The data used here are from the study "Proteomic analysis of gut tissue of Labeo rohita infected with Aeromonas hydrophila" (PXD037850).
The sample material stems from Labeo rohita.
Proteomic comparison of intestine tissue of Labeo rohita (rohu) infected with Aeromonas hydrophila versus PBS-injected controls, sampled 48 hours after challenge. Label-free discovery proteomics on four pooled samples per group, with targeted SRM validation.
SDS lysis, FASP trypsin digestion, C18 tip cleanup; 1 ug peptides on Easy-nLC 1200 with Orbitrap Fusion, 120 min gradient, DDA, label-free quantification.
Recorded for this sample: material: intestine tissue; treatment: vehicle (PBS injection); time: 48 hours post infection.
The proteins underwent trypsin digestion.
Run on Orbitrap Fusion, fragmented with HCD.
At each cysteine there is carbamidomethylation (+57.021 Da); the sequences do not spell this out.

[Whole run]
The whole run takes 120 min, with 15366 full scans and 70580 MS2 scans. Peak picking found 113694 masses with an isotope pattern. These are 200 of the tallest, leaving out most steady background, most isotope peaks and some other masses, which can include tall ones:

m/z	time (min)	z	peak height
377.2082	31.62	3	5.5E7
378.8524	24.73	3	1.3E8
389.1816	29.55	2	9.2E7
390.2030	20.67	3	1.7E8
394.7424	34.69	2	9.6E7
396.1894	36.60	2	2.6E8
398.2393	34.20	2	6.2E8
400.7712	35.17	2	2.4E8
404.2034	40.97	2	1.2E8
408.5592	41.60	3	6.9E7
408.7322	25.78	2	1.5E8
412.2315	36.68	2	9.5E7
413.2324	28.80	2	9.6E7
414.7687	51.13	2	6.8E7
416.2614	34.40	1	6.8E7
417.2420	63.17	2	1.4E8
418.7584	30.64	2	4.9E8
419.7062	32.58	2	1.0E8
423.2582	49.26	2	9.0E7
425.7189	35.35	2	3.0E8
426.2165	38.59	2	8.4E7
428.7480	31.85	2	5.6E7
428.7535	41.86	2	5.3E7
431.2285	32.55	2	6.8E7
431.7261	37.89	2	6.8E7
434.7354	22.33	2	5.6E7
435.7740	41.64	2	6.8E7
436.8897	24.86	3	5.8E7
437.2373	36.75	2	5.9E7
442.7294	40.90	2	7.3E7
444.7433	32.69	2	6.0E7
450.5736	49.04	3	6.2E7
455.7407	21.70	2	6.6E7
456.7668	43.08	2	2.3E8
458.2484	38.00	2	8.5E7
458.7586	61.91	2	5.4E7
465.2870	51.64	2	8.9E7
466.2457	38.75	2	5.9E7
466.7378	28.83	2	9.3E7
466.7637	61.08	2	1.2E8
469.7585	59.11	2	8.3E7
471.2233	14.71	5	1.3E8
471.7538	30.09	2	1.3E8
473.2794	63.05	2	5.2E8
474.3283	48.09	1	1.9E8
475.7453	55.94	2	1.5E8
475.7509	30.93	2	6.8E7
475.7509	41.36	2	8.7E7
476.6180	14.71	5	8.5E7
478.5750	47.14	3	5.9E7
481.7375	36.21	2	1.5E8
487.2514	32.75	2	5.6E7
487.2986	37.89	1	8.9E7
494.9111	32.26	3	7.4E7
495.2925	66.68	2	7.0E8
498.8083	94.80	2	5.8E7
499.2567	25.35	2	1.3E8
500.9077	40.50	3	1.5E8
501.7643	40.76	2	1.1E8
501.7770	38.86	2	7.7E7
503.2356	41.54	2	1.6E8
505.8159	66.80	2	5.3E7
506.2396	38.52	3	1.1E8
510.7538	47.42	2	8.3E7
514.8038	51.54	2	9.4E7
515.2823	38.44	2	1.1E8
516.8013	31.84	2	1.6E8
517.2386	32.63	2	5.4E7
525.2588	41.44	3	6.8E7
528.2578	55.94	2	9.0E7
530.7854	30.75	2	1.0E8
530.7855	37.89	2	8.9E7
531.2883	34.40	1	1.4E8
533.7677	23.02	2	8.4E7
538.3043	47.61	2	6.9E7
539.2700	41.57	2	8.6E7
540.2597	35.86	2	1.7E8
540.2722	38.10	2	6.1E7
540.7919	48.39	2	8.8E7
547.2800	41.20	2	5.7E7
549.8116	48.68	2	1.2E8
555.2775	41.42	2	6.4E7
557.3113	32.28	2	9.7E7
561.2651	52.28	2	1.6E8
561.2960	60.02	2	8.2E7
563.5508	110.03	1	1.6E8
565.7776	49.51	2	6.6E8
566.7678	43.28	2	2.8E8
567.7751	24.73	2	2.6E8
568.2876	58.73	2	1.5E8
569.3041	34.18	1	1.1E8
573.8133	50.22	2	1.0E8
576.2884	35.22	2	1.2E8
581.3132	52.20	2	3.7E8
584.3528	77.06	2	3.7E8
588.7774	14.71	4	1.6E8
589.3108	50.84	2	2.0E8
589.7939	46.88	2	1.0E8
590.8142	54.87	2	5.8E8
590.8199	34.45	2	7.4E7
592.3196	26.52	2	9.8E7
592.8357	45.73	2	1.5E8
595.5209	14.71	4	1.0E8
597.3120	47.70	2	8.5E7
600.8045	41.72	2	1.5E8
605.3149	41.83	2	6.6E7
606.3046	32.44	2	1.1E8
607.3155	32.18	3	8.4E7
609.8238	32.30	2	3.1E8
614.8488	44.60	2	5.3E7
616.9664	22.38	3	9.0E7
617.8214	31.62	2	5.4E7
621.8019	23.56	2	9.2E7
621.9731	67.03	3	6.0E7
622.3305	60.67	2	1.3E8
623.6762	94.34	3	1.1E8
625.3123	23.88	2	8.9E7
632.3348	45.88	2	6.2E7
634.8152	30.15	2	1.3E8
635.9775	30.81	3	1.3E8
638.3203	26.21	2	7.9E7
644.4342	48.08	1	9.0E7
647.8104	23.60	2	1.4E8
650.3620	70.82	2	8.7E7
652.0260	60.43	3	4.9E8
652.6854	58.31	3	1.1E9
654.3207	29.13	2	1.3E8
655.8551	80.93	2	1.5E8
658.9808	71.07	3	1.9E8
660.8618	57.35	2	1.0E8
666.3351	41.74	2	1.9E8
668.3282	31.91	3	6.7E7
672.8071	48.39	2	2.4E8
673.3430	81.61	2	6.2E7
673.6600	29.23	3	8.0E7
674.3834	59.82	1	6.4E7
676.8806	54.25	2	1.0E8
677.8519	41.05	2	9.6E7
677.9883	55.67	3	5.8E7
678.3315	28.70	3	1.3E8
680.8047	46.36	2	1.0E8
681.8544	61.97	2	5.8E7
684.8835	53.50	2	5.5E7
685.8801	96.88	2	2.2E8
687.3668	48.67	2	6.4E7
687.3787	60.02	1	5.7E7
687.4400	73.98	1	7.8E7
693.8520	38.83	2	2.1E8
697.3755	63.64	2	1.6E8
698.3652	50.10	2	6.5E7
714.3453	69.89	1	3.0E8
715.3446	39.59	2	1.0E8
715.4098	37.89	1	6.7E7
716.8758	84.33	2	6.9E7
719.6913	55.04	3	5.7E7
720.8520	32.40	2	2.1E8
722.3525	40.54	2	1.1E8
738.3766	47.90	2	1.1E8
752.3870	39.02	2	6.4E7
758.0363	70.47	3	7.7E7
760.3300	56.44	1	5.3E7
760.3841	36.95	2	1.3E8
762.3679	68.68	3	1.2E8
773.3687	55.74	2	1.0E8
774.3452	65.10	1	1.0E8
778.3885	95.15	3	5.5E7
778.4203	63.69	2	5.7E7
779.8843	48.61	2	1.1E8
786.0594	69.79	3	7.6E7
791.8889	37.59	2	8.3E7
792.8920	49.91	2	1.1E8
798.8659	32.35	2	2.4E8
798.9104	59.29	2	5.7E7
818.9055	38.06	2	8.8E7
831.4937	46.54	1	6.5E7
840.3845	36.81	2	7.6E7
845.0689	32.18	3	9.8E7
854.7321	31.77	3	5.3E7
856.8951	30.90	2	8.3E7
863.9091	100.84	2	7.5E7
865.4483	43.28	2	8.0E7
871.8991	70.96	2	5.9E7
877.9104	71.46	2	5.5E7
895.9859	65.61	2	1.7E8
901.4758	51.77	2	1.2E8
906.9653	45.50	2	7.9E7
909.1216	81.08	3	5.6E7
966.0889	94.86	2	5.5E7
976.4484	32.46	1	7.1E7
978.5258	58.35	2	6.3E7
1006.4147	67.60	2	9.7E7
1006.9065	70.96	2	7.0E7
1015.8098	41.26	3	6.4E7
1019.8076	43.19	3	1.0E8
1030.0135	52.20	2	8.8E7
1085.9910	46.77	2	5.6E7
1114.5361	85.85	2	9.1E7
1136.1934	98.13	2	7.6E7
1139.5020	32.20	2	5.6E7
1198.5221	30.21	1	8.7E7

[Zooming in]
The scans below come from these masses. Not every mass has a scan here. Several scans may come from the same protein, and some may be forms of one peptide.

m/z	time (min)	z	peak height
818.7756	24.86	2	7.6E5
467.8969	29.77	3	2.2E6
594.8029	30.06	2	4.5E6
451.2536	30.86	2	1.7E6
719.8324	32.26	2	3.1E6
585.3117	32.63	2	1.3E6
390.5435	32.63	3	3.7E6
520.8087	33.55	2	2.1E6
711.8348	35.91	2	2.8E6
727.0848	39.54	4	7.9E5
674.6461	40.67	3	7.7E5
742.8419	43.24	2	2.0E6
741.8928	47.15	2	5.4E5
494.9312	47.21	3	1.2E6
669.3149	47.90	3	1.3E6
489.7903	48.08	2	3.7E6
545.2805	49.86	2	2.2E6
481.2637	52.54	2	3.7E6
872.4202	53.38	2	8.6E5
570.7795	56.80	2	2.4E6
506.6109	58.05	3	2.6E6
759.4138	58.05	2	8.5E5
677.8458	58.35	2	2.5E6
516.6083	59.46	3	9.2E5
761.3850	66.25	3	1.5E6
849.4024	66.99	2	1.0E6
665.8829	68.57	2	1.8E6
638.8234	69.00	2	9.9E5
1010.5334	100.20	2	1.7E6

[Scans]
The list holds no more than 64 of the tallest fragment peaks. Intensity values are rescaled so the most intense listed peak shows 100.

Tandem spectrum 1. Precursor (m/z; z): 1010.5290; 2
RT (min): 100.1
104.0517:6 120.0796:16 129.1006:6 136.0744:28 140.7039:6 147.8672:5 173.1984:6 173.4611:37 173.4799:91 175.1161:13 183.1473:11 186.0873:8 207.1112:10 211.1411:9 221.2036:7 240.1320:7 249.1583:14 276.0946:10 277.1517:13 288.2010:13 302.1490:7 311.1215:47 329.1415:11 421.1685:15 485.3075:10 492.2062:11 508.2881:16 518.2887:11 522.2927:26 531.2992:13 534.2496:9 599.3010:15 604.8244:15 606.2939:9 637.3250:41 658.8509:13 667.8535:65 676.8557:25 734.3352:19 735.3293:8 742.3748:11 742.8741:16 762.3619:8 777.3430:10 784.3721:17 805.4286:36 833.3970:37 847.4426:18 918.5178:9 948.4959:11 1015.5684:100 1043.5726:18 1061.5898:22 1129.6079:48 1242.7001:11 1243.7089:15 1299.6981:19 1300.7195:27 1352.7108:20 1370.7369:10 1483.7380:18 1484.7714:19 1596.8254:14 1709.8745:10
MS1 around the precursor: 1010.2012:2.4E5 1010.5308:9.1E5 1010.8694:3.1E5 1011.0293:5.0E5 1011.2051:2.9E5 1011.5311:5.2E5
Fragment ions:
311.1215: y2+
508.2881: b5+
637.3250: b6+
948.4959: b9+
1061.5898: b10+
531.2992: b10++
604.8244: b11++
1352.7108: b13+
676.8557: b13++
1483.7380: b14+
742.3748: b14++
1596.8254: b15+
1043.5726: b10-H2O+
522.2927: b10-H2O++
667.8535: b13-H2O++
302.1490: int(GML)
104.0517: Imm-M
120.0796: Imm-F
136.0744: Imm-Y
742.8741: b14++ iso1
Best match: LAHSVEPLTIFSGMLLYE
Posterior probability: 90%
Alternative assignments: none

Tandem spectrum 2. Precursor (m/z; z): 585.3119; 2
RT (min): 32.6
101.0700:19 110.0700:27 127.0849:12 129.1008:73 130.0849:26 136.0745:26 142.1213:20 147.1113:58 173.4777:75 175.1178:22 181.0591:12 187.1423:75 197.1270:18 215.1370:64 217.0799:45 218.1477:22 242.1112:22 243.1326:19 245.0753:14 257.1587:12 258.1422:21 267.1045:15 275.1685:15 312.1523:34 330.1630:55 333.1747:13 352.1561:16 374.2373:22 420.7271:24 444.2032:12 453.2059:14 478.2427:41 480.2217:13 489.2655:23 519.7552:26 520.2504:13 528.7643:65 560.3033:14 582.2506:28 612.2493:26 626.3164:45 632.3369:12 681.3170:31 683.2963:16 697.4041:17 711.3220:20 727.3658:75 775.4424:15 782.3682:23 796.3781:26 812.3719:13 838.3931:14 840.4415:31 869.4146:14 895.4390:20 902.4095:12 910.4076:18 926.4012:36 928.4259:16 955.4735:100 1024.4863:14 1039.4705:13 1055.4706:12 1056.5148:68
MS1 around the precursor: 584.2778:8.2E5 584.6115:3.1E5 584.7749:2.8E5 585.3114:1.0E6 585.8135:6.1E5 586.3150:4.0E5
Fragment ions:
147.1113: y1+
275.1685: y2+
374.2373: y3+
489.2655: y4+
626.3164: y5+
727.3658: y6+
840.4415: y7+
420.7271: y7++
955.4735: y8+
478.2427: y8++
1056.5148: y9+
528.7643: y9++
215.1370: b2+
330.1630: b3+
796.3781: b7+
895.4390: b8+
129.1008: y1-H2O+
130.0849: y1-NH3+
257.1587: y2-H2O+
258.1422: y2-NH3+
519.7552: y9-H2O++
520.2504: y9-NH3++
197.1270: b2-H2O+
312.1523: b3-H2O+
187.1423: a2+
217.0799: int(TD)
352.1561: int(HDV)
453.2059: int(THDV)
101.0700: Imm-Q
110.0700: Imm-H
Best match: ITDLTHDVQK
Posterior probability: 99%
Alternative assignments: none

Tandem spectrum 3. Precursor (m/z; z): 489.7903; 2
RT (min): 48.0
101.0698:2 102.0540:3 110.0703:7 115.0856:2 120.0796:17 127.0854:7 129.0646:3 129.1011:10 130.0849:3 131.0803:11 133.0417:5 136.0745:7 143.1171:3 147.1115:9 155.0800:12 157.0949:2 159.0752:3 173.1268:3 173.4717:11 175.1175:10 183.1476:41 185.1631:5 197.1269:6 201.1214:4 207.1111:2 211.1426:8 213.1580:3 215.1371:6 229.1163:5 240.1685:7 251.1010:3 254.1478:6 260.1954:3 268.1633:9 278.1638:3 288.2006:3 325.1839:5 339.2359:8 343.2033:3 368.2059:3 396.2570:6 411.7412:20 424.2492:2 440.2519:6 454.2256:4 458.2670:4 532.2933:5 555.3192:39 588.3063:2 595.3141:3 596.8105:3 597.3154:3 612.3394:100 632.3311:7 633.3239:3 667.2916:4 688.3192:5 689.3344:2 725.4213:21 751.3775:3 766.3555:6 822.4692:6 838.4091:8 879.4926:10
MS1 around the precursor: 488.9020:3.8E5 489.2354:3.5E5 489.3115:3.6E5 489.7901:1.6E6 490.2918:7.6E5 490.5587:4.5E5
Fragment ions:
175.1175: y1+
288.2006: y2+
458.2670: y4+
555.3192: y5+
278.1638: y5++
612.3394: y6+
725.4213: y7+
822.4692: y8+
411.7412: y8++
879.4926: y9+
440.2519: y9++
157.0949: b2+
254.1478: b3+
424.2492: b5+
595.3141: y6-NH3+
129.1011: a2+
396.2570: a5+
127.0854: int(GP-CO)
155.0800: int(GP)
183.1476: int(PI-CO)
211.1426: int(PI)
268.1633: int(GPI)
325.1839: int(GPIG)
Best match: VGPIGPP[Oxidation]GLR
Posterior probability: 70%
Alternative assignments: another sequence or form (30%)

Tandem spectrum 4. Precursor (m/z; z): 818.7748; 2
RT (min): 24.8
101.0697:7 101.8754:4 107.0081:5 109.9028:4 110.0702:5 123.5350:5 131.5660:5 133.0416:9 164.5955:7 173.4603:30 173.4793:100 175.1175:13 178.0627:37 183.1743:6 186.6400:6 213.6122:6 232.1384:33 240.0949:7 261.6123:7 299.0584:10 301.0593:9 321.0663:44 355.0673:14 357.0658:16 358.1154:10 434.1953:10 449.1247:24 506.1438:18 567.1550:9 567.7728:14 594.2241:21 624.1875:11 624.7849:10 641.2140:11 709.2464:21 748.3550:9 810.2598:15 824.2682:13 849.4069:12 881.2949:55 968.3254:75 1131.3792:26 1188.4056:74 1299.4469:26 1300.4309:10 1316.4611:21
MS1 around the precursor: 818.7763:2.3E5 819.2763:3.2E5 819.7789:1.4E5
Fragment ions:
175.1175: y1+
232.1384: y2+
434.1953: y4+
594.2241: y5+
709.2464: y6+
824.2682: y7+
881.2949: y8+
968.3254: y9+
1131.3792: y10+
1188.4056: y11+
1316.4611: y12+
321.0663: b2+
449.1247: b3+
506.1438: b4+
1299.4469: y12-NH3+
133.0416: a1+
810.2598: parent-NH3++
101.0697: Imm-Q
Best match: CCQGYSGDDCSDGR
Posterior probability: 99%
Alternative assignments: none

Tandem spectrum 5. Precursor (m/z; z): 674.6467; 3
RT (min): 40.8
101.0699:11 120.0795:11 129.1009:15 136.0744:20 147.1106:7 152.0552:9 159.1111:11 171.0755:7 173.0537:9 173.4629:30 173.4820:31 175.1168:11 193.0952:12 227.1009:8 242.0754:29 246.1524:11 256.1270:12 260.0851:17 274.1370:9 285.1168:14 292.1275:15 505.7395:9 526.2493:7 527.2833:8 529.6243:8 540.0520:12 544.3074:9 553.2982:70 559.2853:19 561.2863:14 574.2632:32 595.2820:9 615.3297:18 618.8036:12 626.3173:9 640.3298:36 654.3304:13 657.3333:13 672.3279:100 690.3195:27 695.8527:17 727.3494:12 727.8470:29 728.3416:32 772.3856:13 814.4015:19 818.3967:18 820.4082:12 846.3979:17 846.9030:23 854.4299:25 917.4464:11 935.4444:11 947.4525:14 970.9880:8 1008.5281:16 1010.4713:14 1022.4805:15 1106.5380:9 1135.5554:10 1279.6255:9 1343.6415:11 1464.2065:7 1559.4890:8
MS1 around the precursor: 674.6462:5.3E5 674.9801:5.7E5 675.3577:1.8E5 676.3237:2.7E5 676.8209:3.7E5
Fragment ions:
175.1168: y1+
246.1524: y2+
690.3195: y6+
947.4525: y8+
559.2853: y10++
1343.6415: y12+
672.3279: y12++
846.3979: y15++
173.0537: b2+
260.0851: b3+
626.3173: y6-CH4SO+
527.2833: y10-CH4SO++
640.3298: y12-CH4SO++
727.3494: y13-H2O++
727.8470: y13-NH3++
814.4015: y15-CH4SO++
242.0754: b3-H2O+
292.1275: int(AGY)
526.2493: int(PEGLE)
101.0699: Imm-Q
136.0744: Imm-Y
846.9030: y15++ iso1
Best match: GDSAGYQPEGLEKPM[Oxidation]AEAR
Posterior probability: 99%
Alternative assignments: none

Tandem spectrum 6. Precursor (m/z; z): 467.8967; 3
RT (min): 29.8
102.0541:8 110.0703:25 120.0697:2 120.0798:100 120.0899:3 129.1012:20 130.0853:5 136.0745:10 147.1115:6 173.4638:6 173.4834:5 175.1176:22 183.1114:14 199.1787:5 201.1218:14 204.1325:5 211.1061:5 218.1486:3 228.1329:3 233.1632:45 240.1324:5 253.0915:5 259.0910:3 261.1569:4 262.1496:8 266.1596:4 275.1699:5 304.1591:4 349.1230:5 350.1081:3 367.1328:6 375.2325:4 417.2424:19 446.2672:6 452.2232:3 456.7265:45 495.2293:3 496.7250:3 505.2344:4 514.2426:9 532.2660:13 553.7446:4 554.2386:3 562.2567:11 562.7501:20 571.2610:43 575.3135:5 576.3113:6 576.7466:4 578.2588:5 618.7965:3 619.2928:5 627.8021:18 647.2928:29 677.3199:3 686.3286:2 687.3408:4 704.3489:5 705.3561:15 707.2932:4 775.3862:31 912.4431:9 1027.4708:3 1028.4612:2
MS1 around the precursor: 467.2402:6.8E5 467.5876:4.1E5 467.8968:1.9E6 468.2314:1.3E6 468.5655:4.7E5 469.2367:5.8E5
Fragment ions:
175.1176: y1+
304.1591: y2+
417.2424: y3+
532.2660: y4+
647.2928: y5+
775.3862: y6+
912.4431: y7+
456.7265: y7++
1027.4708: y8+
514.2426: y8++
571.2610: y9++
627.8021: y10++
261.1569: b2+
505.2344: y8-H2O++
562.2567: y9-H2O++
562.7501: y9-NH3++
618.7965: y10-H2O++
619.2928: y10-NH3++
233.1632: a2+
228.1329: int(IN)
253.0915: int(DH)
266.1596: int(HK)
367.1328: int(NDH)
495.2293: int(NDHK)
102.0541: Imm-E
110.0703: Imm-H
120.0798: Imm-F
Best match: FINDHKDDLER
Posterior probability: 99%
Alternative assignments: none

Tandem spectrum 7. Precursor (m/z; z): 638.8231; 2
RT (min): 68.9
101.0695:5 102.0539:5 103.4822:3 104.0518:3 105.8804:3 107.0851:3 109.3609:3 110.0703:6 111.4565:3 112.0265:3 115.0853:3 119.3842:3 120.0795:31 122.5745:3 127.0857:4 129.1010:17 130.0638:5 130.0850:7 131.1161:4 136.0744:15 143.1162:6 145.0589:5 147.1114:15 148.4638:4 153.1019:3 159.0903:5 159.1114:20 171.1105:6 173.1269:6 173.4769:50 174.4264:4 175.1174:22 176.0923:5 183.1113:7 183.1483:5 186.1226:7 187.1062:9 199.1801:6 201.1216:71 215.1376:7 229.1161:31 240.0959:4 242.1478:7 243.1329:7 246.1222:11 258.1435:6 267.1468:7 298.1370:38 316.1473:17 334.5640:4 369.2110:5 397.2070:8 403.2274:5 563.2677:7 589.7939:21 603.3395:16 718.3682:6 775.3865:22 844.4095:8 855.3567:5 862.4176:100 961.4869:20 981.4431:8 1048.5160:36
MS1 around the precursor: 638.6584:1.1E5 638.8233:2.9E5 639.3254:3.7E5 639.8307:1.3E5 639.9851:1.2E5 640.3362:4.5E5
Fragment ions:
175.1174: y1+
403.2274: y3+
603.3395: y5+
718.3682: y6+
775.3865: y7+
862.4176: y8+
961.4869: y9+
1048.5160: y10+
229.1161: b2+
316.1473: b3+
844.4095: y8-H2O+
298.1370: b3-H2O+
397.2070: b4-H2O+
201.1216: a2+
145.0589: int(SG)
159.1114: int(SV-CO)
187.1062: int(SV)
Best match: DLSVSGDSLLDR
Posterior probability: 99%
Alternative assignments: none

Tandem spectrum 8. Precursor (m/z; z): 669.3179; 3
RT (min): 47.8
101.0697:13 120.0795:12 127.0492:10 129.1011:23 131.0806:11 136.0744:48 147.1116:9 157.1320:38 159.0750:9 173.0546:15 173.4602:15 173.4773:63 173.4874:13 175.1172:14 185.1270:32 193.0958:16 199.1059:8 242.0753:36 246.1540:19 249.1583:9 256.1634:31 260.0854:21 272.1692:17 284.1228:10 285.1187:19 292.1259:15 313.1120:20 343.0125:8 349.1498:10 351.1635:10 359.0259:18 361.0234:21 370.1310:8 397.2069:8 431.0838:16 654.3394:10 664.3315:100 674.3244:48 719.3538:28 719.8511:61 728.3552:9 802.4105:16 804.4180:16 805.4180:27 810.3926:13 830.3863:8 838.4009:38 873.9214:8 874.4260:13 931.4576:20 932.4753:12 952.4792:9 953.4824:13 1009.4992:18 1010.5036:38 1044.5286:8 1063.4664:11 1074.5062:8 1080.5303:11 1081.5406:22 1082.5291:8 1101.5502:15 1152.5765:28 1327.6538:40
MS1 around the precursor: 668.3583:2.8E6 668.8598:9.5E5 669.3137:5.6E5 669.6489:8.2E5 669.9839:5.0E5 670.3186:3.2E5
Against scan 5, this peptide measures about 15.99 Da lighter. The peaks in common include scan 5's b2+, b3+, y1+ and y2+. Moved by the same mass, divided by the ion's charge: scan 5's y6+ to 674.3244, y8+ to 931.4576, y12+ to 1327.6538, y12++ to 664.3315, y15++ to 838.4009.
Fragment ions:
175.1172: y1+
246.1540: y2+
674.3244: y6+
802.4105: y7+
931.4576: y8+
1327.6538: y12+
664.3315: y12++
728.3552: y13++
838.4009: y15++
873.9214: y16++
173.0546: b2+
260.0854: b3+
719.3538: y13-H2O++
719.8511: y13-NH3++
242.0753: b3-H2O+
313.1120: b4-H2O+
370.1310: b5-H2O+
131.0806: int(SA-CO)
159.0750: int(SA)
284.1228: int(PEG)
292.1259: int(YQ)
349.1498: int(GYQ)
397.2069: int(PEGL)
654.3394: int(PEGLEK)
101.0697: Imm-Q
136.0744: Imm-Y
874.4260: y16++ iso1
Best match: GDSAGYQPEGLEKPMAEAR
Posterior probability: 99%
Alternative assignments: none

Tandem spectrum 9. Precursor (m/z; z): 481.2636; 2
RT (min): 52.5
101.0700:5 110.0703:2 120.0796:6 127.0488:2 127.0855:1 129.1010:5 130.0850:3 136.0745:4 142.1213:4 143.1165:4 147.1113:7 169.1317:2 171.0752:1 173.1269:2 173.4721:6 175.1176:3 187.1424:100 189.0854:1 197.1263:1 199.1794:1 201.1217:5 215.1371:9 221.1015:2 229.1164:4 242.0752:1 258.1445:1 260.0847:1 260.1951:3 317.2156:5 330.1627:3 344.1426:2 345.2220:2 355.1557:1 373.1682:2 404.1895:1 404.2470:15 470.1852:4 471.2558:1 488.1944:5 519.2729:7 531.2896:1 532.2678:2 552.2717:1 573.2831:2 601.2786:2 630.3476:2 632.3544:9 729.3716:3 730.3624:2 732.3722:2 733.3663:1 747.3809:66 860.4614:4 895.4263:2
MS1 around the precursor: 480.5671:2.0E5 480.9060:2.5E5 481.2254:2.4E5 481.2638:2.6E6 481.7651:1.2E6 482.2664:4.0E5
Fragment ions:
147.1113: y1+
260.1951: y2+
317.2156: y3+
404.2470: y4+
519.2729: y5+
632.3544: y6+
747.3809: y7+
860.4614: y8+
215.1371: b2+
330.1627: b3+
129.1010: y1-H2O+
130.0850: y1-NH3+
729.3716: y7-H2O+
197.1263: b2-H2O+
187.1424: a2+
201.1217: int(ID-CO)
229.1164: int(ID)
242.0752: int(DSG-H2O)
258.1445: int(SGL)
260.0847: int(DSG)
344.1426: int(DLD)
373.1682: int(LDSG)
Best match: TIDLDSGLK
Posterior probability: 99%
Alternative assignments: none

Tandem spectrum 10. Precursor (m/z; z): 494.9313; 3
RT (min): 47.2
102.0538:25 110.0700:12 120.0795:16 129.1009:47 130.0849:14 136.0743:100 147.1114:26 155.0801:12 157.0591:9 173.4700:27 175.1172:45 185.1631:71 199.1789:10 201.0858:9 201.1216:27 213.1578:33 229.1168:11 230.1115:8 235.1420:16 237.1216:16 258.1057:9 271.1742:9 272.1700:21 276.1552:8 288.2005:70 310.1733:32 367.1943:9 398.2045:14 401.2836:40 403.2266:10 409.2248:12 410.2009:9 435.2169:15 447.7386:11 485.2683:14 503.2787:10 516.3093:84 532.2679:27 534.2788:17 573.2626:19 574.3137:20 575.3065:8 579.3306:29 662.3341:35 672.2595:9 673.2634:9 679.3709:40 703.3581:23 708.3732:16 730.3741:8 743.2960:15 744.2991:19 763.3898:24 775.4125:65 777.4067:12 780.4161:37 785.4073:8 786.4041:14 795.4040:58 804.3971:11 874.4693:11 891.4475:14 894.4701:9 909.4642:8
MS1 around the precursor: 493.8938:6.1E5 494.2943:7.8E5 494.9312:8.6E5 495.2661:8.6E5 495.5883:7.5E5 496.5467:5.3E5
Fragment ions:
175.1172: y1+
288.2005: y2+
401.2836: y3+
516.3093: y4+
679.3709: y5+
780.4161: y6+
909.4642: y7+
503.2787: b5+
574.3137: b6+
703.3581: b7+
804.3971: b8+
271.1742: y2-NH3+
763.3898: y6-NH3+
891.4475: y7-H2O+
532.2679: y9-H2O++
485.2683: b5-H2O+
102.0538: Imm-E
136.0743: Imm-Y
Best match: KVSSTAETYDILR
Posterior probability: 99%
Alternative assignments: none

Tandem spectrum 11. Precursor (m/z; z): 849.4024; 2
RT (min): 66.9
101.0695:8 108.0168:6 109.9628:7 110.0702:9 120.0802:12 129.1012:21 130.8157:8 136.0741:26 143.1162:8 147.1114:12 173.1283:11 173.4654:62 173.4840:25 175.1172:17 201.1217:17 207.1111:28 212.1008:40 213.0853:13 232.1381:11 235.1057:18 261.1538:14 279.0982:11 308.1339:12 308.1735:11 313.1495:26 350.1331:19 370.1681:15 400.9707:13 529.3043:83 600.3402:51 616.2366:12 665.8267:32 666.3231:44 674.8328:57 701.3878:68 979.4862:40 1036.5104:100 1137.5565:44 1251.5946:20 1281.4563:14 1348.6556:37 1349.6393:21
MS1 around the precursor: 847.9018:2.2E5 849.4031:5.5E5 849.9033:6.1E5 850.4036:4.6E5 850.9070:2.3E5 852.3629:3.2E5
Fragment ions:
175.1172: y1+
232.1381: y2+
529.3043: y5+
600.3402: y6+
701.3878: y7+
979.4862: y9+
1036.5104: y10+
1137.5565: y11+
1251.5946: y12+
1348.6556: y13+
674.8328: y13++
235.1057: b2+
350.1331: b3+
665.8267: y13-H2O++
666.3231: y13-NH3++
207.1111: a2+
173.1283: int(VT-CO)
201.1217: int(VT)
212.1008: int(PN)
213.0853: int(DP)
313.1495: int(PNT)
370.1681: int(PNTG)
120.0802: Imm-F
136.0741: Imm-Y
Best match: AYDPNTGMFTAPVTGR
Posterior probability: 99%
Alternative assignments: none

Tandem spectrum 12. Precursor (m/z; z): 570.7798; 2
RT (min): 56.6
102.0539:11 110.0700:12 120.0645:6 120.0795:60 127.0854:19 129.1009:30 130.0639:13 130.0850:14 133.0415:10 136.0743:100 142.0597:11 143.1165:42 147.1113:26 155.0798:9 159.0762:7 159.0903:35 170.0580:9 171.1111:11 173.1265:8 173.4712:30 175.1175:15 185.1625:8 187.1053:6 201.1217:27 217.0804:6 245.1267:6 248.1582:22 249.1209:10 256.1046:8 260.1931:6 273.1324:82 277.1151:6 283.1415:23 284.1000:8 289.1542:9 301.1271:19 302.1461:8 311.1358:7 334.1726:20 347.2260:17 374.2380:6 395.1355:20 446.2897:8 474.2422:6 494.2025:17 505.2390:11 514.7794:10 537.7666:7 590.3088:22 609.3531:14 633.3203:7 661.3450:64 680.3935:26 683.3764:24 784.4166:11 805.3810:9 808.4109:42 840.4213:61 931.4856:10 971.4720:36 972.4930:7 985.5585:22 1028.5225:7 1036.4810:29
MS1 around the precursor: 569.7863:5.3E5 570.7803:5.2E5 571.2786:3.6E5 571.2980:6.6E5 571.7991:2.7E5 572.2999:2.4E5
Fragment ions:
147.1113: y1+
248.1582: y2+
347.2260: y3+
446.2897: y4+
609.3531: y5+
680.3935: y6+
840.4213: y7+
301.1271: b2+
129.1009: y1-H2O+
130.0850: y1-NH3+
505.2390: y8-NH3++
284.1000: b2-NH3+
273.1324: a2+
334.1726: int(AYV)
395.1355: int(CAY)
494.2025: int(CAYV)
133.0415: Imm-C(cam)
136.0743: Imm-Y
159.0903: Imm-W
Best match: NWCAYVVTK
Posterior probability: 99%
Alternative assignments: none

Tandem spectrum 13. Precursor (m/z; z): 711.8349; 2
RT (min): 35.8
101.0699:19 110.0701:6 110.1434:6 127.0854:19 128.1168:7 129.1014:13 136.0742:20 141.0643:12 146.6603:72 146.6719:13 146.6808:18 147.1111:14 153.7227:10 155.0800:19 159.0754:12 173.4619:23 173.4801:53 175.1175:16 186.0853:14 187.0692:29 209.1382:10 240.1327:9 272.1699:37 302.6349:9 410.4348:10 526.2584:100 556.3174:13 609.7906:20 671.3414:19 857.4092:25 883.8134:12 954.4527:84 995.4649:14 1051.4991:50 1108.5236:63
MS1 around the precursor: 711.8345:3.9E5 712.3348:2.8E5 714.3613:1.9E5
Fragment ions:
175.1175: y1+
272.1699: y2+
556.3174: y5+
671.3414: y6+
857.4092: y8+
954.4527: y9+
1051.4991: y10+
526.2584: y10++
1108.5236: y11+
187.0692: b2+
609.7906: y12-H2O++
159.0754: a2+
127.0854: int(GP-CO)
155.0800: int(GP)
186.0853: int(QG)
101.0699: Imm-Q
Best match: GEQGPPGEDANVPR
Posterior probability: 99%
Alternative assignments: none

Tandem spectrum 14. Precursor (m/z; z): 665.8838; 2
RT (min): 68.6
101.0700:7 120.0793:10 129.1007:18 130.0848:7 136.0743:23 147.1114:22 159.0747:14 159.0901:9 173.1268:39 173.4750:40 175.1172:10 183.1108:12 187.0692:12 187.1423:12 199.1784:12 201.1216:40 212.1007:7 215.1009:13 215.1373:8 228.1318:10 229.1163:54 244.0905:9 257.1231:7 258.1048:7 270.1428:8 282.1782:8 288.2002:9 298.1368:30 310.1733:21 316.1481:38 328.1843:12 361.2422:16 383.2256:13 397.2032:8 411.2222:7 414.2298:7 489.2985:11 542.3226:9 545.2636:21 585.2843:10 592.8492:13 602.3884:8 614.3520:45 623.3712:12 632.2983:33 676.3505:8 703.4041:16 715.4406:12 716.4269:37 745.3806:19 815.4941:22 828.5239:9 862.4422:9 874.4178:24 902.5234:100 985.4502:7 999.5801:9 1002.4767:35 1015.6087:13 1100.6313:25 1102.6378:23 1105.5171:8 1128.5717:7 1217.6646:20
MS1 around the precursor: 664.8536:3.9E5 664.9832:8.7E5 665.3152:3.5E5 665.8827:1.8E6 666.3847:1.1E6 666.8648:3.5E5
Fragment ions:
147.1114: y1+
361.2422: y3+
489.2985: y4+
602.3884: y5+
716.4269: y6+
815.4941: y7+
902.5234: y8+
1015.6087: y9+
1102.6378: y10+
1217.6646: y11+
229.1163: b2+
316.1481: b3+
129.1007: y1-H2O+
130.0848: y1-NH3+
298.1368: b3-H2O+
411.2222: b4-H2O+
201.1216: a2+
414.2298: int(LSVN)
101.0700: Imm-Q
Best match: LDSLSVNLQTIK
Posterior probability: 99%
Alternative assignments: none

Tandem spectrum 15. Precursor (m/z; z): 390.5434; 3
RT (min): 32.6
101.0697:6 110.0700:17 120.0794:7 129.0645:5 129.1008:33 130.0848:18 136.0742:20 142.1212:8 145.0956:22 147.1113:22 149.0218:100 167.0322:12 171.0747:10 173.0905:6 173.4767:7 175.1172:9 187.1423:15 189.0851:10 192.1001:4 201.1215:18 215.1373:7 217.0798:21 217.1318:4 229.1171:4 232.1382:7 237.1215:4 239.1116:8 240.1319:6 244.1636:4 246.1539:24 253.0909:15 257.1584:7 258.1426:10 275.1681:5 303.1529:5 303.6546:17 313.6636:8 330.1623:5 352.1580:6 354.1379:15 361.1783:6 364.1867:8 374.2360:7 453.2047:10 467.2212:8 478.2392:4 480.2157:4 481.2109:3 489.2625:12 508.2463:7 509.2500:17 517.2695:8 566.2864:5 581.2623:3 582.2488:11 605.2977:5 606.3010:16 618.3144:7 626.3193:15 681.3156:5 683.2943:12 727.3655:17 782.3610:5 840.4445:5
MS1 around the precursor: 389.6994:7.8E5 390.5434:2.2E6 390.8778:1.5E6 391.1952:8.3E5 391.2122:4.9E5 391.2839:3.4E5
Same neutral mass as scan 2, in a different charge state and at about the same time. Recurring here: scan 2's y1+, y2+, y3+, y4+, y5+, y6+, y7+ and y8++.
Fragment ions:
147.1113: y1+
275.1681: y2+
374.2360: y3+
489.2625: y4+
626.3193: y5+
313.6636: y5++
727.3655: y6+
364.1867: y6++
840.4445: y7+
478.2392: y8++
215.1373: b2+
330.1623: b3+
129.1008: y1-H2O+
130.0848: y1-NH3+
257.1584: y2-H2O+
258.1426: y2-NH3+
187.1423: a2+
352.1580: int(HDV)
354.1379: int(THD)
453.2047: int(THDV)
467.2212: int(DLTH)
480.2157: int(HDVQ)
101.0697: Imm-Q
110.0700: Imm-H
Best match: ITDLTHDVQK
Posterior probability: 99%
Alternative assignments: none

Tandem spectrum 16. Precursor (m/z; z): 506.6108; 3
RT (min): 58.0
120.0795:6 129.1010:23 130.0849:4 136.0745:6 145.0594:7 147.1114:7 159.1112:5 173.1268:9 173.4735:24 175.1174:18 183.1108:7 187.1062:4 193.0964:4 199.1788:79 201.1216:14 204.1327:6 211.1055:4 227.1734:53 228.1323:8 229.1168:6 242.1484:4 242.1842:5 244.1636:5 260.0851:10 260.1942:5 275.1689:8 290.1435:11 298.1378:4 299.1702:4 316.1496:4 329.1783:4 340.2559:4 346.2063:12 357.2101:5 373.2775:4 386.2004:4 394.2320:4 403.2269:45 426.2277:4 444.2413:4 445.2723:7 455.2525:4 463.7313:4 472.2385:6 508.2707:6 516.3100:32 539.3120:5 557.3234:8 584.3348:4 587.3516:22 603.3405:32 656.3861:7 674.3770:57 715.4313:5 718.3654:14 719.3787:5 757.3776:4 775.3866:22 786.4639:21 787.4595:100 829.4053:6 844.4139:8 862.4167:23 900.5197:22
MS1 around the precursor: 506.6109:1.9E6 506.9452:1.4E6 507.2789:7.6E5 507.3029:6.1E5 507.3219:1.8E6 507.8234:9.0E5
Relative to scan 7, this peptide measures about 241.18 Da heavier. Shared peaks include scan 7's y1+, y3+, y5+, y6+, y7+ and y8+. Shifted by that mass: scan 7's b3+ to 557.3234 (b5+ here).
Fragment ions:
175.1174: y1+
290.1435: y2+
403.2269: y3+
516.3100: y4+
603.3405: y5+
718.3654: y6+
775.3866: y7+
862.4167: y8+
242.1842: b2+
357.2101: b3+
557.3234: b5+
656.3861: b6+
386.2004: y3-NH3+
757.3776: y7-H2O+
844.4139: y8-H2O+
472.2385: y9-H2O++
539.3120: b5-H2O+
260.0851: int(SGD)
298.1378: int(DLS-H2O)
316.1496: int(DLS)
444.2413: int(KDLS)
Best match: LKDLSVSGDSLLDR
Posterior probability: 98%
Alternative assignments: none
Apparently also in the isolation window: LLLSAAVAAGK/2 at m/z 507.32, with y1+ 147.1114, y2+ 204.1327, b2+ 227.1734, y3+ 275.1689, b3+ 340.2559, y4+ 346.2063, y5+ 445.2723, y8+ 674.3770, y9+ 787.4595

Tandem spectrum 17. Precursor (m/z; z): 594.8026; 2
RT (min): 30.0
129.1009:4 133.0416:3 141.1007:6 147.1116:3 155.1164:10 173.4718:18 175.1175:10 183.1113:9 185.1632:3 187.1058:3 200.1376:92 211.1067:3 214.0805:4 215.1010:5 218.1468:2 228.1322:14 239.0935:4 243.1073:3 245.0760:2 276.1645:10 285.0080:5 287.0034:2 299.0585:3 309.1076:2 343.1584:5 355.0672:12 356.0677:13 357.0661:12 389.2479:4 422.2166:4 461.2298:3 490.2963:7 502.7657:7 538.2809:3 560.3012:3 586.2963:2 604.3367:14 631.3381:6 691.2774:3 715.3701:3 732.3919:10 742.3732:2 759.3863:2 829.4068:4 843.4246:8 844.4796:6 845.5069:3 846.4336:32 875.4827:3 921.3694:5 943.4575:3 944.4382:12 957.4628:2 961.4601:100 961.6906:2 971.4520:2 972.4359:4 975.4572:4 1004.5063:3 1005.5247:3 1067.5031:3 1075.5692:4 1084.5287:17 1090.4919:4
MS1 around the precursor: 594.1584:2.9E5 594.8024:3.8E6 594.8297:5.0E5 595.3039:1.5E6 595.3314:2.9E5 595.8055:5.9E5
Fragment ions:
175.1175: y1+
276.1645: y2+
389.2479: y3+
490.2963: y4+
604.3367: y5+
732.3919: y6+
846.4336: y7+
961.4601: y8+
228.1322: b2+
343.1584: b3+
715.3701: y6-NH3+
829.4068: y7-NH3+
943.4575: y8-H2O+
944.4382: y8-NH3+
211.1067: b2-NH3+
200.1376: a2+
243.1073: int(NQ)
Best match: NIDNQNTITR
Posterior probability: 99%
Alternative assignments: none
Apparently also in the isolation window: VDESQAVQDAK/2 at m/z 595.29, with y1+ 147.1116, b2+ 215.1010, y2+ 218.1468, y4+ 461.2298, y5+ 560.3012, y6+ 631.3381, y10+ 1090.4919

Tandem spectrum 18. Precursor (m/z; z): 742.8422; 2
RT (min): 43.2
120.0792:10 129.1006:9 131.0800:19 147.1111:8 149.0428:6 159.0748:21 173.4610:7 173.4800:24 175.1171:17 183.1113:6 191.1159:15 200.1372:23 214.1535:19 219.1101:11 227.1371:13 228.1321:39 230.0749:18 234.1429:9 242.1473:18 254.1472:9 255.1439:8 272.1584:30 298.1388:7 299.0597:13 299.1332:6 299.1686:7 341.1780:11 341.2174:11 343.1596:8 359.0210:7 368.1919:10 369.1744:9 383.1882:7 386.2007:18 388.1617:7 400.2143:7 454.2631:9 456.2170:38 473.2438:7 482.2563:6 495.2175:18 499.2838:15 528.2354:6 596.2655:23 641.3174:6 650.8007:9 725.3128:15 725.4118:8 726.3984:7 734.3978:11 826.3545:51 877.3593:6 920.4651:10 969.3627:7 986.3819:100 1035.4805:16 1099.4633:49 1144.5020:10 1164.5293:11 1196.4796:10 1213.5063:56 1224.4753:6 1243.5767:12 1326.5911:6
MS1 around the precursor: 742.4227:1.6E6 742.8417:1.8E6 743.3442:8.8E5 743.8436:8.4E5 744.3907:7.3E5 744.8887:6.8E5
Fragment ions:
147.1111: y1+
234.1429: y2+
495.2175: y4+
596.2655: y5+
725.3128: y6+
826.3545: y7+
986.3819: y8+
1099.4633: y9+
1213.5063: y10+
1326.5911: y11+
159.0748: b2+
272.1584: b3+
386.2007: b4+
499.2838: b5+
129.1006: y1-H2O+
969.3627: y8-NH3+
1196.4796: y10-NH3+
254.1472: b3-H2O+
368.1919: b4-H2O+
369.1744: b4-NH3+
482.2563: b5-NH3+
131.0800: a2+
200.1372: int(IN-CO)
228.1321: int(IN)
299.1686: int(AIN)
341.2174: int(INL)
388.1617: int(NLC)
Best match: SAINLCTETCTSK
Posterior probability: 99%
Alternative assignments: none

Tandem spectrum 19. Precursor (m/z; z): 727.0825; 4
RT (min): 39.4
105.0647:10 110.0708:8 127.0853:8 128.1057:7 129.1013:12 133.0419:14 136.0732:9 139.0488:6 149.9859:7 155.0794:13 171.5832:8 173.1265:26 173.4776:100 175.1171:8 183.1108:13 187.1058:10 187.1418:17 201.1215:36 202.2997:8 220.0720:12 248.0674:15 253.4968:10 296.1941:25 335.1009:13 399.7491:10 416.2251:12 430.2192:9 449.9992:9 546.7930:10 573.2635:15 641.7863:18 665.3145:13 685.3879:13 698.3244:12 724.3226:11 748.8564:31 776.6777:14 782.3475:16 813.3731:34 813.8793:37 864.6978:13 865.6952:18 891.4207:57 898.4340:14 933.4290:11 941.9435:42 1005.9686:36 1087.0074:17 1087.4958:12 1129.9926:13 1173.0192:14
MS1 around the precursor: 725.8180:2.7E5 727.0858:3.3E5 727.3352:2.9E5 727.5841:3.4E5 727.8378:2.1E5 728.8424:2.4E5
Fragment ions:
175.1171: y1+
573.2635: y9++
641.7863: y10++
748.8564: y12++
813.3731: y13++
891.4207: y15++
941.9435: y16++
1005.9686: y17++
724.3226: y18+++
1173.0192: y20++
782.3475: y20+++
864.6978: y22+++
201.1215: b2+
933.4290: y16-NH3++
183.1108: b2-H2O+
296.1941: b3-H2O+
173.1265: a2+
220.0720: int(SC-CO)
248.0674: int(SC)
335.1009: int(SCS)
110.0708: Imm-H
133.0419: Imm-C(cam)
813.8793: y13++ iso1
Best match: VTLSCSSCQTGVETIHGQQQEDRER
Posterior probability: 99%
Alternative assignments: none

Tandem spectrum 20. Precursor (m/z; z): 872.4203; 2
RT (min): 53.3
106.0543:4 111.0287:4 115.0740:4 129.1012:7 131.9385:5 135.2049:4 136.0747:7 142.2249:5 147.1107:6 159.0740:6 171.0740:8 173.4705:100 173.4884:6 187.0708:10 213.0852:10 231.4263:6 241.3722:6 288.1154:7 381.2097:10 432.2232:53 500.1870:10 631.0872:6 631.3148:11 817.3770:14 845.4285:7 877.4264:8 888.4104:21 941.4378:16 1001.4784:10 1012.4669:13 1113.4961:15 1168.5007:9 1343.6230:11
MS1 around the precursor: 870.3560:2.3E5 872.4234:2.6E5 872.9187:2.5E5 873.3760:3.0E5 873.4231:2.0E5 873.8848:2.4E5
Fragment ions:
147.1107: y1+
432.2232: y4+
631.3148: y6+
817.3770: y8+
888.4104: y9+
1343.6230: y14+
187.0708: b2+
1113.4961: b12+
129.1012: y1-H2O+
159.0740: a2+
Best match: EGITGGNNLADAAQPGMK
Posterior probability: 90%
Alternative assignments: none

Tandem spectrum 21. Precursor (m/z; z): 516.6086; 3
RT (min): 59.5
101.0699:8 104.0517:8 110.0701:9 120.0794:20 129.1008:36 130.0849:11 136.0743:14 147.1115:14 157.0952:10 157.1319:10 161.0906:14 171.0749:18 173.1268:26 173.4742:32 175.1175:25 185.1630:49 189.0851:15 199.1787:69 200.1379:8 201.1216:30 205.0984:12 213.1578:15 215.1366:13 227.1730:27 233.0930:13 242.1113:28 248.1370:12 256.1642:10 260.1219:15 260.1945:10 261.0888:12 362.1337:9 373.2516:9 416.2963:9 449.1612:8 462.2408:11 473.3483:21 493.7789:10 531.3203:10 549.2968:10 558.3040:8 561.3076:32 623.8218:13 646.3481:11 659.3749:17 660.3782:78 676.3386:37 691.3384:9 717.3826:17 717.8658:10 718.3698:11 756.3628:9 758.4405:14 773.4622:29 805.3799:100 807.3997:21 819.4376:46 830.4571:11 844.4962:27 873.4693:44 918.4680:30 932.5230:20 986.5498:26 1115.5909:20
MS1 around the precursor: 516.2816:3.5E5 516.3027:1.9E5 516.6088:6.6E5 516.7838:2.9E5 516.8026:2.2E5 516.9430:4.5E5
Fragment ions:
175.1175: y1+
416.2963: y3+
531.3203: y4+
659.3749: y5+
758.4405: y6+
873.4693: y7+
986.5498: y8+
493.7789: y8++
1115.5909: y9+
558.3040: y9++
623.8218: y10++
717.8658: y12++
201.1216: b2+
200.1379: y3-NH3++
549.2968: y9-H2O++
173.1268: a2+
362.1337: int(TME)
101.0699: Imm-Q
104.0517: Imm-M
718.3698: y12++ iso1
Best match: ISTMEIDVQDLKR
Posterior probability: 99%
Alternative assignments: none
Apparently also in the isolation window: ILEGMDVVR/2 at m/z 516.28, with b2+ 227.1730, y3+ 373.2516, y6+ 676.3386, y7+ 805.3799, y8+ 918.4680

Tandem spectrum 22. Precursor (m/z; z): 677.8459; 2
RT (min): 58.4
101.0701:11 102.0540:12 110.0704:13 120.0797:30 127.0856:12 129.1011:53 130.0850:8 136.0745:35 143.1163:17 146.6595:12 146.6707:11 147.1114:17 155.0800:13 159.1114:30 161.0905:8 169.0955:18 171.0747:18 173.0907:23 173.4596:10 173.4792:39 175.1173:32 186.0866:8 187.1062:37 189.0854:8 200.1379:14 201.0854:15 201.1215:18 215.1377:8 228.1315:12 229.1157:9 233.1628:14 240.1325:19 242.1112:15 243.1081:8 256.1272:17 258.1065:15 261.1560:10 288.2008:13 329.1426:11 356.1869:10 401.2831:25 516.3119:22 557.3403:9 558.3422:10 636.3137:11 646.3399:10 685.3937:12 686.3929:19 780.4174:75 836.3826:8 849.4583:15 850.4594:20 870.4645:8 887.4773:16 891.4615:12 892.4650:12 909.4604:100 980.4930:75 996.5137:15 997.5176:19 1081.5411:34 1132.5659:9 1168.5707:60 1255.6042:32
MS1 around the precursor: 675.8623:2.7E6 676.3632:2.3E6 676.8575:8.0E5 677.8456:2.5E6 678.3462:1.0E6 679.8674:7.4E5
Relative to scan 10, this peptide measures about 128.09 Da lighter. Shared peaks include scan 10's y1+, y2+, y3+, y4+, y6+ and y7+.
Fragment ions:
175.1173: y1+
288.2008: y2+
401.2831: y3+
516.3119: y4+
780.4174: y6+
909.4604: y7+
980.4930: y8+
1081.5411: y9+
1168.5707: y10+
1255.6042: y11+
187.1062: b2+
169.0955: b2-H2O+
256.1272: b3-H2O+
159.1114: a2+
155.0800: int(TA-H2O)
161.0905: int(ST-CO)
171.0747: int(ST-H2O)
173.0907: int(TA)
189.0854: int(ST)
201.0854: int(AE)
201.1215: int(DI-CO)
229.1157: int(DI)
102.0540: Imm-E
136.0745: Imm-Y
Best match: VSSTAETYDILR
Posterior probability: 99%
Alternative assignments: none

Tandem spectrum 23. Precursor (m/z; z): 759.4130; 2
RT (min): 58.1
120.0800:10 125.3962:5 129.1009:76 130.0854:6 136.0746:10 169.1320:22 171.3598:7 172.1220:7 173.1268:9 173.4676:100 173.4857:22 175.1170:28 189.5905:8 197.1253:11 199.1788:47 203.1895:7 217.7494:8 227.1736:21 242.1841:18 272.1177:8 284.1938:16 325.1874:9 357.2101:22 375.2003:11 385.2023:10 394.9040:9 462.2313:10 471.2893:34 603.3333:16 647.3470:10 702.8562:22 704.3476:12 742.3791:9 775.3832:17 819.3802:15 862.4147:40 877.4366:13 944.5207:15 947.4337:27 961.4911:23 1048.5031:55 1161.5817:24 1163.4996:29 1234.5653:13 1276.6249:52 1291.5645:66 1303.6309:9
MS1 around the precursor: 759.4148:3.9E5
Same neutral mass as scan 16, in a different charge state and at about the same time. Recurring here: that scan's b2+, b3+, y1+, y5+, y7+ and y8+.
Fragment ions:
175.1170: y1+
603.3333: y5+
775.3832: y7+
862.4147: y8+
961.4911: y9+
1048.5031: y10+
1161.5817: y11+
1276.6249: y12+
702.8562: y13++
242.1841: b2+
357.2101: b3+
Best match: LKDLSVSGDSLLDR
Posterior probability: 99%
Alternative assignments: none
Apparently also in the isolation window: ILGADTGADLEETGR/2 at m/z 759.37, with b2+ 227.1736, b3+ 284.1938, y6+ 704.3476, y7+ 819.3802, y9+ 947.4337, y11+ 1163.4996, y13+ 1291.5645

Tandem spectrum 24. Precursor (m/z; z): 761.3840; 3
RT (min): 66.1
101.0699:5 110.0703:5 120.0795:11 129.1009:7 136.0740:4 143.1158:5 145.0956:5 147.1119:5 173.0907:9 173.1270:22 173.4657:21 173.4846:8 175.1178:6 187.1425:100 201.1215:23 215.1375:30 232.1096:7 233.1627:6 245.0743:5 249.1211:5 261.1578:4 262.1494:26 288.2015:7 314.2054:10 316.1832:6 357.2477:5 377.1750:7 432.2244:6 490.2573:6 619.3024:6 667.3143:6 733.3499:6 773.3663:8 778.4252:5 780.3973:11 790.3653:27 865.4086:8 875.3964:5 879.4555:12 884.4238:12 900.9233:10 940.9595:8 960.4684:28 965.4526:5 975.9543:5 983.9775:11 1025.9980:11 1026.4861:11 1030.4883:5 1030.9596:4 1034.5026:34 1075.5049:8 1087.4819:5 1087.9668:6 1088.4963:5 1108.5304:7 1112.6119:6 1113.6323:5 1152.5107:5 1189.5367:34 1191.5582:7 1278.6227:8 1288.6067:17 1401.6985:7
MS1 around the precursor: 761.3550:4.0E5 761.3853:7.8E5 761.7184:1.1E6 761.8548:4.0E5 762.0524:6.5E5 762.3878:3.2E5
Fragment ions:
175.1178: y1+
262.1494: y2+
377.1750: y3+
490.2573: y4+
619.3024: y5+
733.3499: y6+
790.3653: y7+
960.4684: y9+
1075.5049: y10+
1189.5367: y12+
1288.6067: y13+
1401.6985: y14+
983.9775: y19++
1034.5026: y20++
215.1375: b2+
316.1832: b3+
875.3964: y17-NH3++
1025.9980: y20-NH3++
432.2244: b8-H2O++
187.1425: a2+
173.1270: int(SI-CO)
201.1215: int(SI)
110.0703: Imm-H
Best match: TLTSINNHLVGGN[Deamidated]GIGNELDSR
Posterior probability: 98%
Alternative assignments: none

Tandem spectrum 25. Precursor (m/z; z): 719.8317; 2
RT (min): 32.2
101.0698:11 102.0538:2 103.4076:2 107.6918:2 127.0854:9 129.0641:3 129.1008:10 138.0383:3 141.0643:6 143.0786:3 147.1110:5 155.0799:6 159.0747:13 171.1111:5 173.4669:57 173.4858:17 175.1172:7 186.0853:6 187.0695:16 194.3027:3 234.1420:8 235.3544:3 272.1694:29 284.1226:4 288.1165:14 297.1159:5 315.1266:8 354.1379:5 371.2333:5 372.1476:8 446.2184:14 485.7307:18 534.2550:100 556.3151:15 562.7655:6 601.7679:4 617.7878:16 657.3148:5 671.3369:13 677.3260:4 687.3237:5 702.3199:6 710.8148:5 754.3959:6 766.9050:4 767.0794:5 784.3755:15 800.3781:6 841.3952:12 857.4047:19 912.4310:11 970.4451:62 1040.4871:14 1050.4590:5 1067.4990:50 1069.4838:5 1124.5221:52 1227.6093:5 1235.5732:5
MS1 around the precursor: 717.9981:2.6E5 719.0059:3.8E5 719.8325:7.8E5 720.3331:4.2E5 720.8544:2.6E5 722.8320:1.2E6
Compared with scan 13, this peptide measures about 15.99 Da heavier. Shared peaks include scan 13's b2+, y1+, y2+, y5+, y6+ and y8+. Shifted by that mass, divided by the ion's charge: scan 13's y9+ to 970.4451, y10+ to 1067.4990, y10++ to 534.2550, y11+ to 1124.5221.
Fragment ions:
175.1172: y1+
272.1694: y2+
371.2333: y3+
556.3151: y5+
671.3369: y6+
800.3781: y7+
857.4047: y8+
970.4451: y9+
485.7307: y9++
1067.4990: y10+
534.2550: y10++
1124.5221: y11+
562.7655: y11++
187.0695: b2+
315.1266: b3+
372.1476: b4+
617.7878: y12-H2O++
297.1159: b3-H2O+
354.1379: b4-H2O+
159.0747: a2+
710.8148: parent-H2O++
127.0854: int(GP-CO)
155.0799: int(GP)
186.0853: int(QG)
101.0698: Imm-Q
102.0538: Imm-E
Best match: GEQGPP[Oxidation]GEDANVPR
Posterior probability: 90%
Alternative assignments: none

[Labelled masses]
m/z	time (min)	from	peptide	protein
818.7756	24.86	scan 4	CCQGYSGDDCSDGR	EMILIN-1-like protein (A0A498LDT5)
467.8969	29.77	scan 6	FINDHKDDLER	EMILIN-1-like protein (A0A498LDT5)
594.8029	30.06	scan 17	NIDNQNTITR	EMILIN-1-like protein (A0A498LDT5)
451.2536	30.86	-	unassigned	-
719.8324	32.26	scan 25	GEQGPP[Oxidation]GEDANVPR	EMILIN-1-like protein (A0A498LDT5)
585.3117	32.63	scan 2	ITDLTHDVQK	EMILIN-1-like protein (A0A498LDT5)
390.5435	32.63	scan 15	ITDLTHDVQK	EMILIN-1-like protein (A0A498LDT5)
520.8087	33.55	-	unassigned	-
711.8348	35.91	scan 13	GEQGPPGEDANVPR	EMILIN-1-like protein (A0A498LDT5)
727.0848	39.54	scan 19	VTLSCSSCQTGVETIHGQQQEDRER	EMILIN-1-like protein (A0A498LDT5)
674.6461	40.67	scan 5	GDSAGYQPEGLEKPM[Oxidation]AEAR	EMILIN-1-like protein (A0A498LDT5)
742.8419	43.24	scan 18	SAINLCTETCTSK	EMILIN-1-like protein (A0A498LDT5)
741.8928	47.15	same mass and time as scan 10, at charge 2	KVSSTAETYDILR	EMILIN-1-like protein (A0A498LDT5)
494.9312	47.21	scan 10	KVSSTAETYDILR	EMILIN-1-like protein (A0A498LDT5)
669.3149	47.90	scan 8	GDSAGYQPEGLEKPMAEAR	EMILIN-1-like protein (A0A498LDT5)
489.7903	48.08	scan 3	VGPIGPP[Oxidation]GLR (uncertain)	EMILIN-1-like protein (A0A498LDT5), if the peptide is right
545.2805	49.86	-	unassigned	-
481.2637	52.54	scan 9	TIDLDSGLK	EMILIN-1-like protein (A0A498LDT5)
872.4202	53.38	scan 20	EGITGGNNLADAAQPGMK	EMILIN-1-like protein (A0A498LDT5)
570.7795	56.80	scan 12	NWCAYVVTK	EMILIN-1-like protein (A0A498LDT5)
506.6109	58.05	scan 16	LKDLSVSGDSLLDR	EMILIN-1-like protein (A0A498LDT5)
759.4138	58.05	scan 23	LKDLSVSGDSLLDR	EMILIN-1-like protein (A0A498LDT5)
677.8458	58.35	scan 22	VSSTAETYDILR	EMILIN-1-like protein (A0A498LDT5)
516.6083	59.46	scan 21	ISTMEIDVQDLKR	EMILIN-1-like protein (A0A498LDT5)
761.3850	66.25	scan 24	TLTSINNHLVGGN[Deamidated]GIGNELDSR	EMILIN-1-like protein (A0A498LDT5)
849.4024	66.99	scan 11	AYDPNTGMFTAPVTGR	EMILIN-1-like protein (A0A498LDT5)
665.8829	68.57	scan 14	LDSLSVNLQTIK	EMILIN-1-like protein (A0A498LDT5)
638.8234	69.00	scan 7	DLSVSGDSLLDR	EMILIN-1-like protein (A0A498LDT5)
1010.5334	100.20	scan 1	LAHSVEPLTIFSGMLLYE	EMILIN-1-like protein (A0A498LDT5)

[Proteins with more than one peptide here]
- Scans 1, 2, 4, 5, 6, 7, 8, 9, 10, 11, 12, 13, 14, 15, 16, 17, 18, 19, 20, 21, 22, 23, 24 and 25: 20 peptides of EMILIN-1-like protein (ROHU_027317, A0A498LDT5). These scans cover residues 17-25, 79-92, 135-152, 175-196, 212-236, 285-297, 377-400, 405-426, 455-478, 581-590, 701-712, 821-834, 863-878, 907-925 and 955-972 of its 972 residues. Scan 3 may belong here too.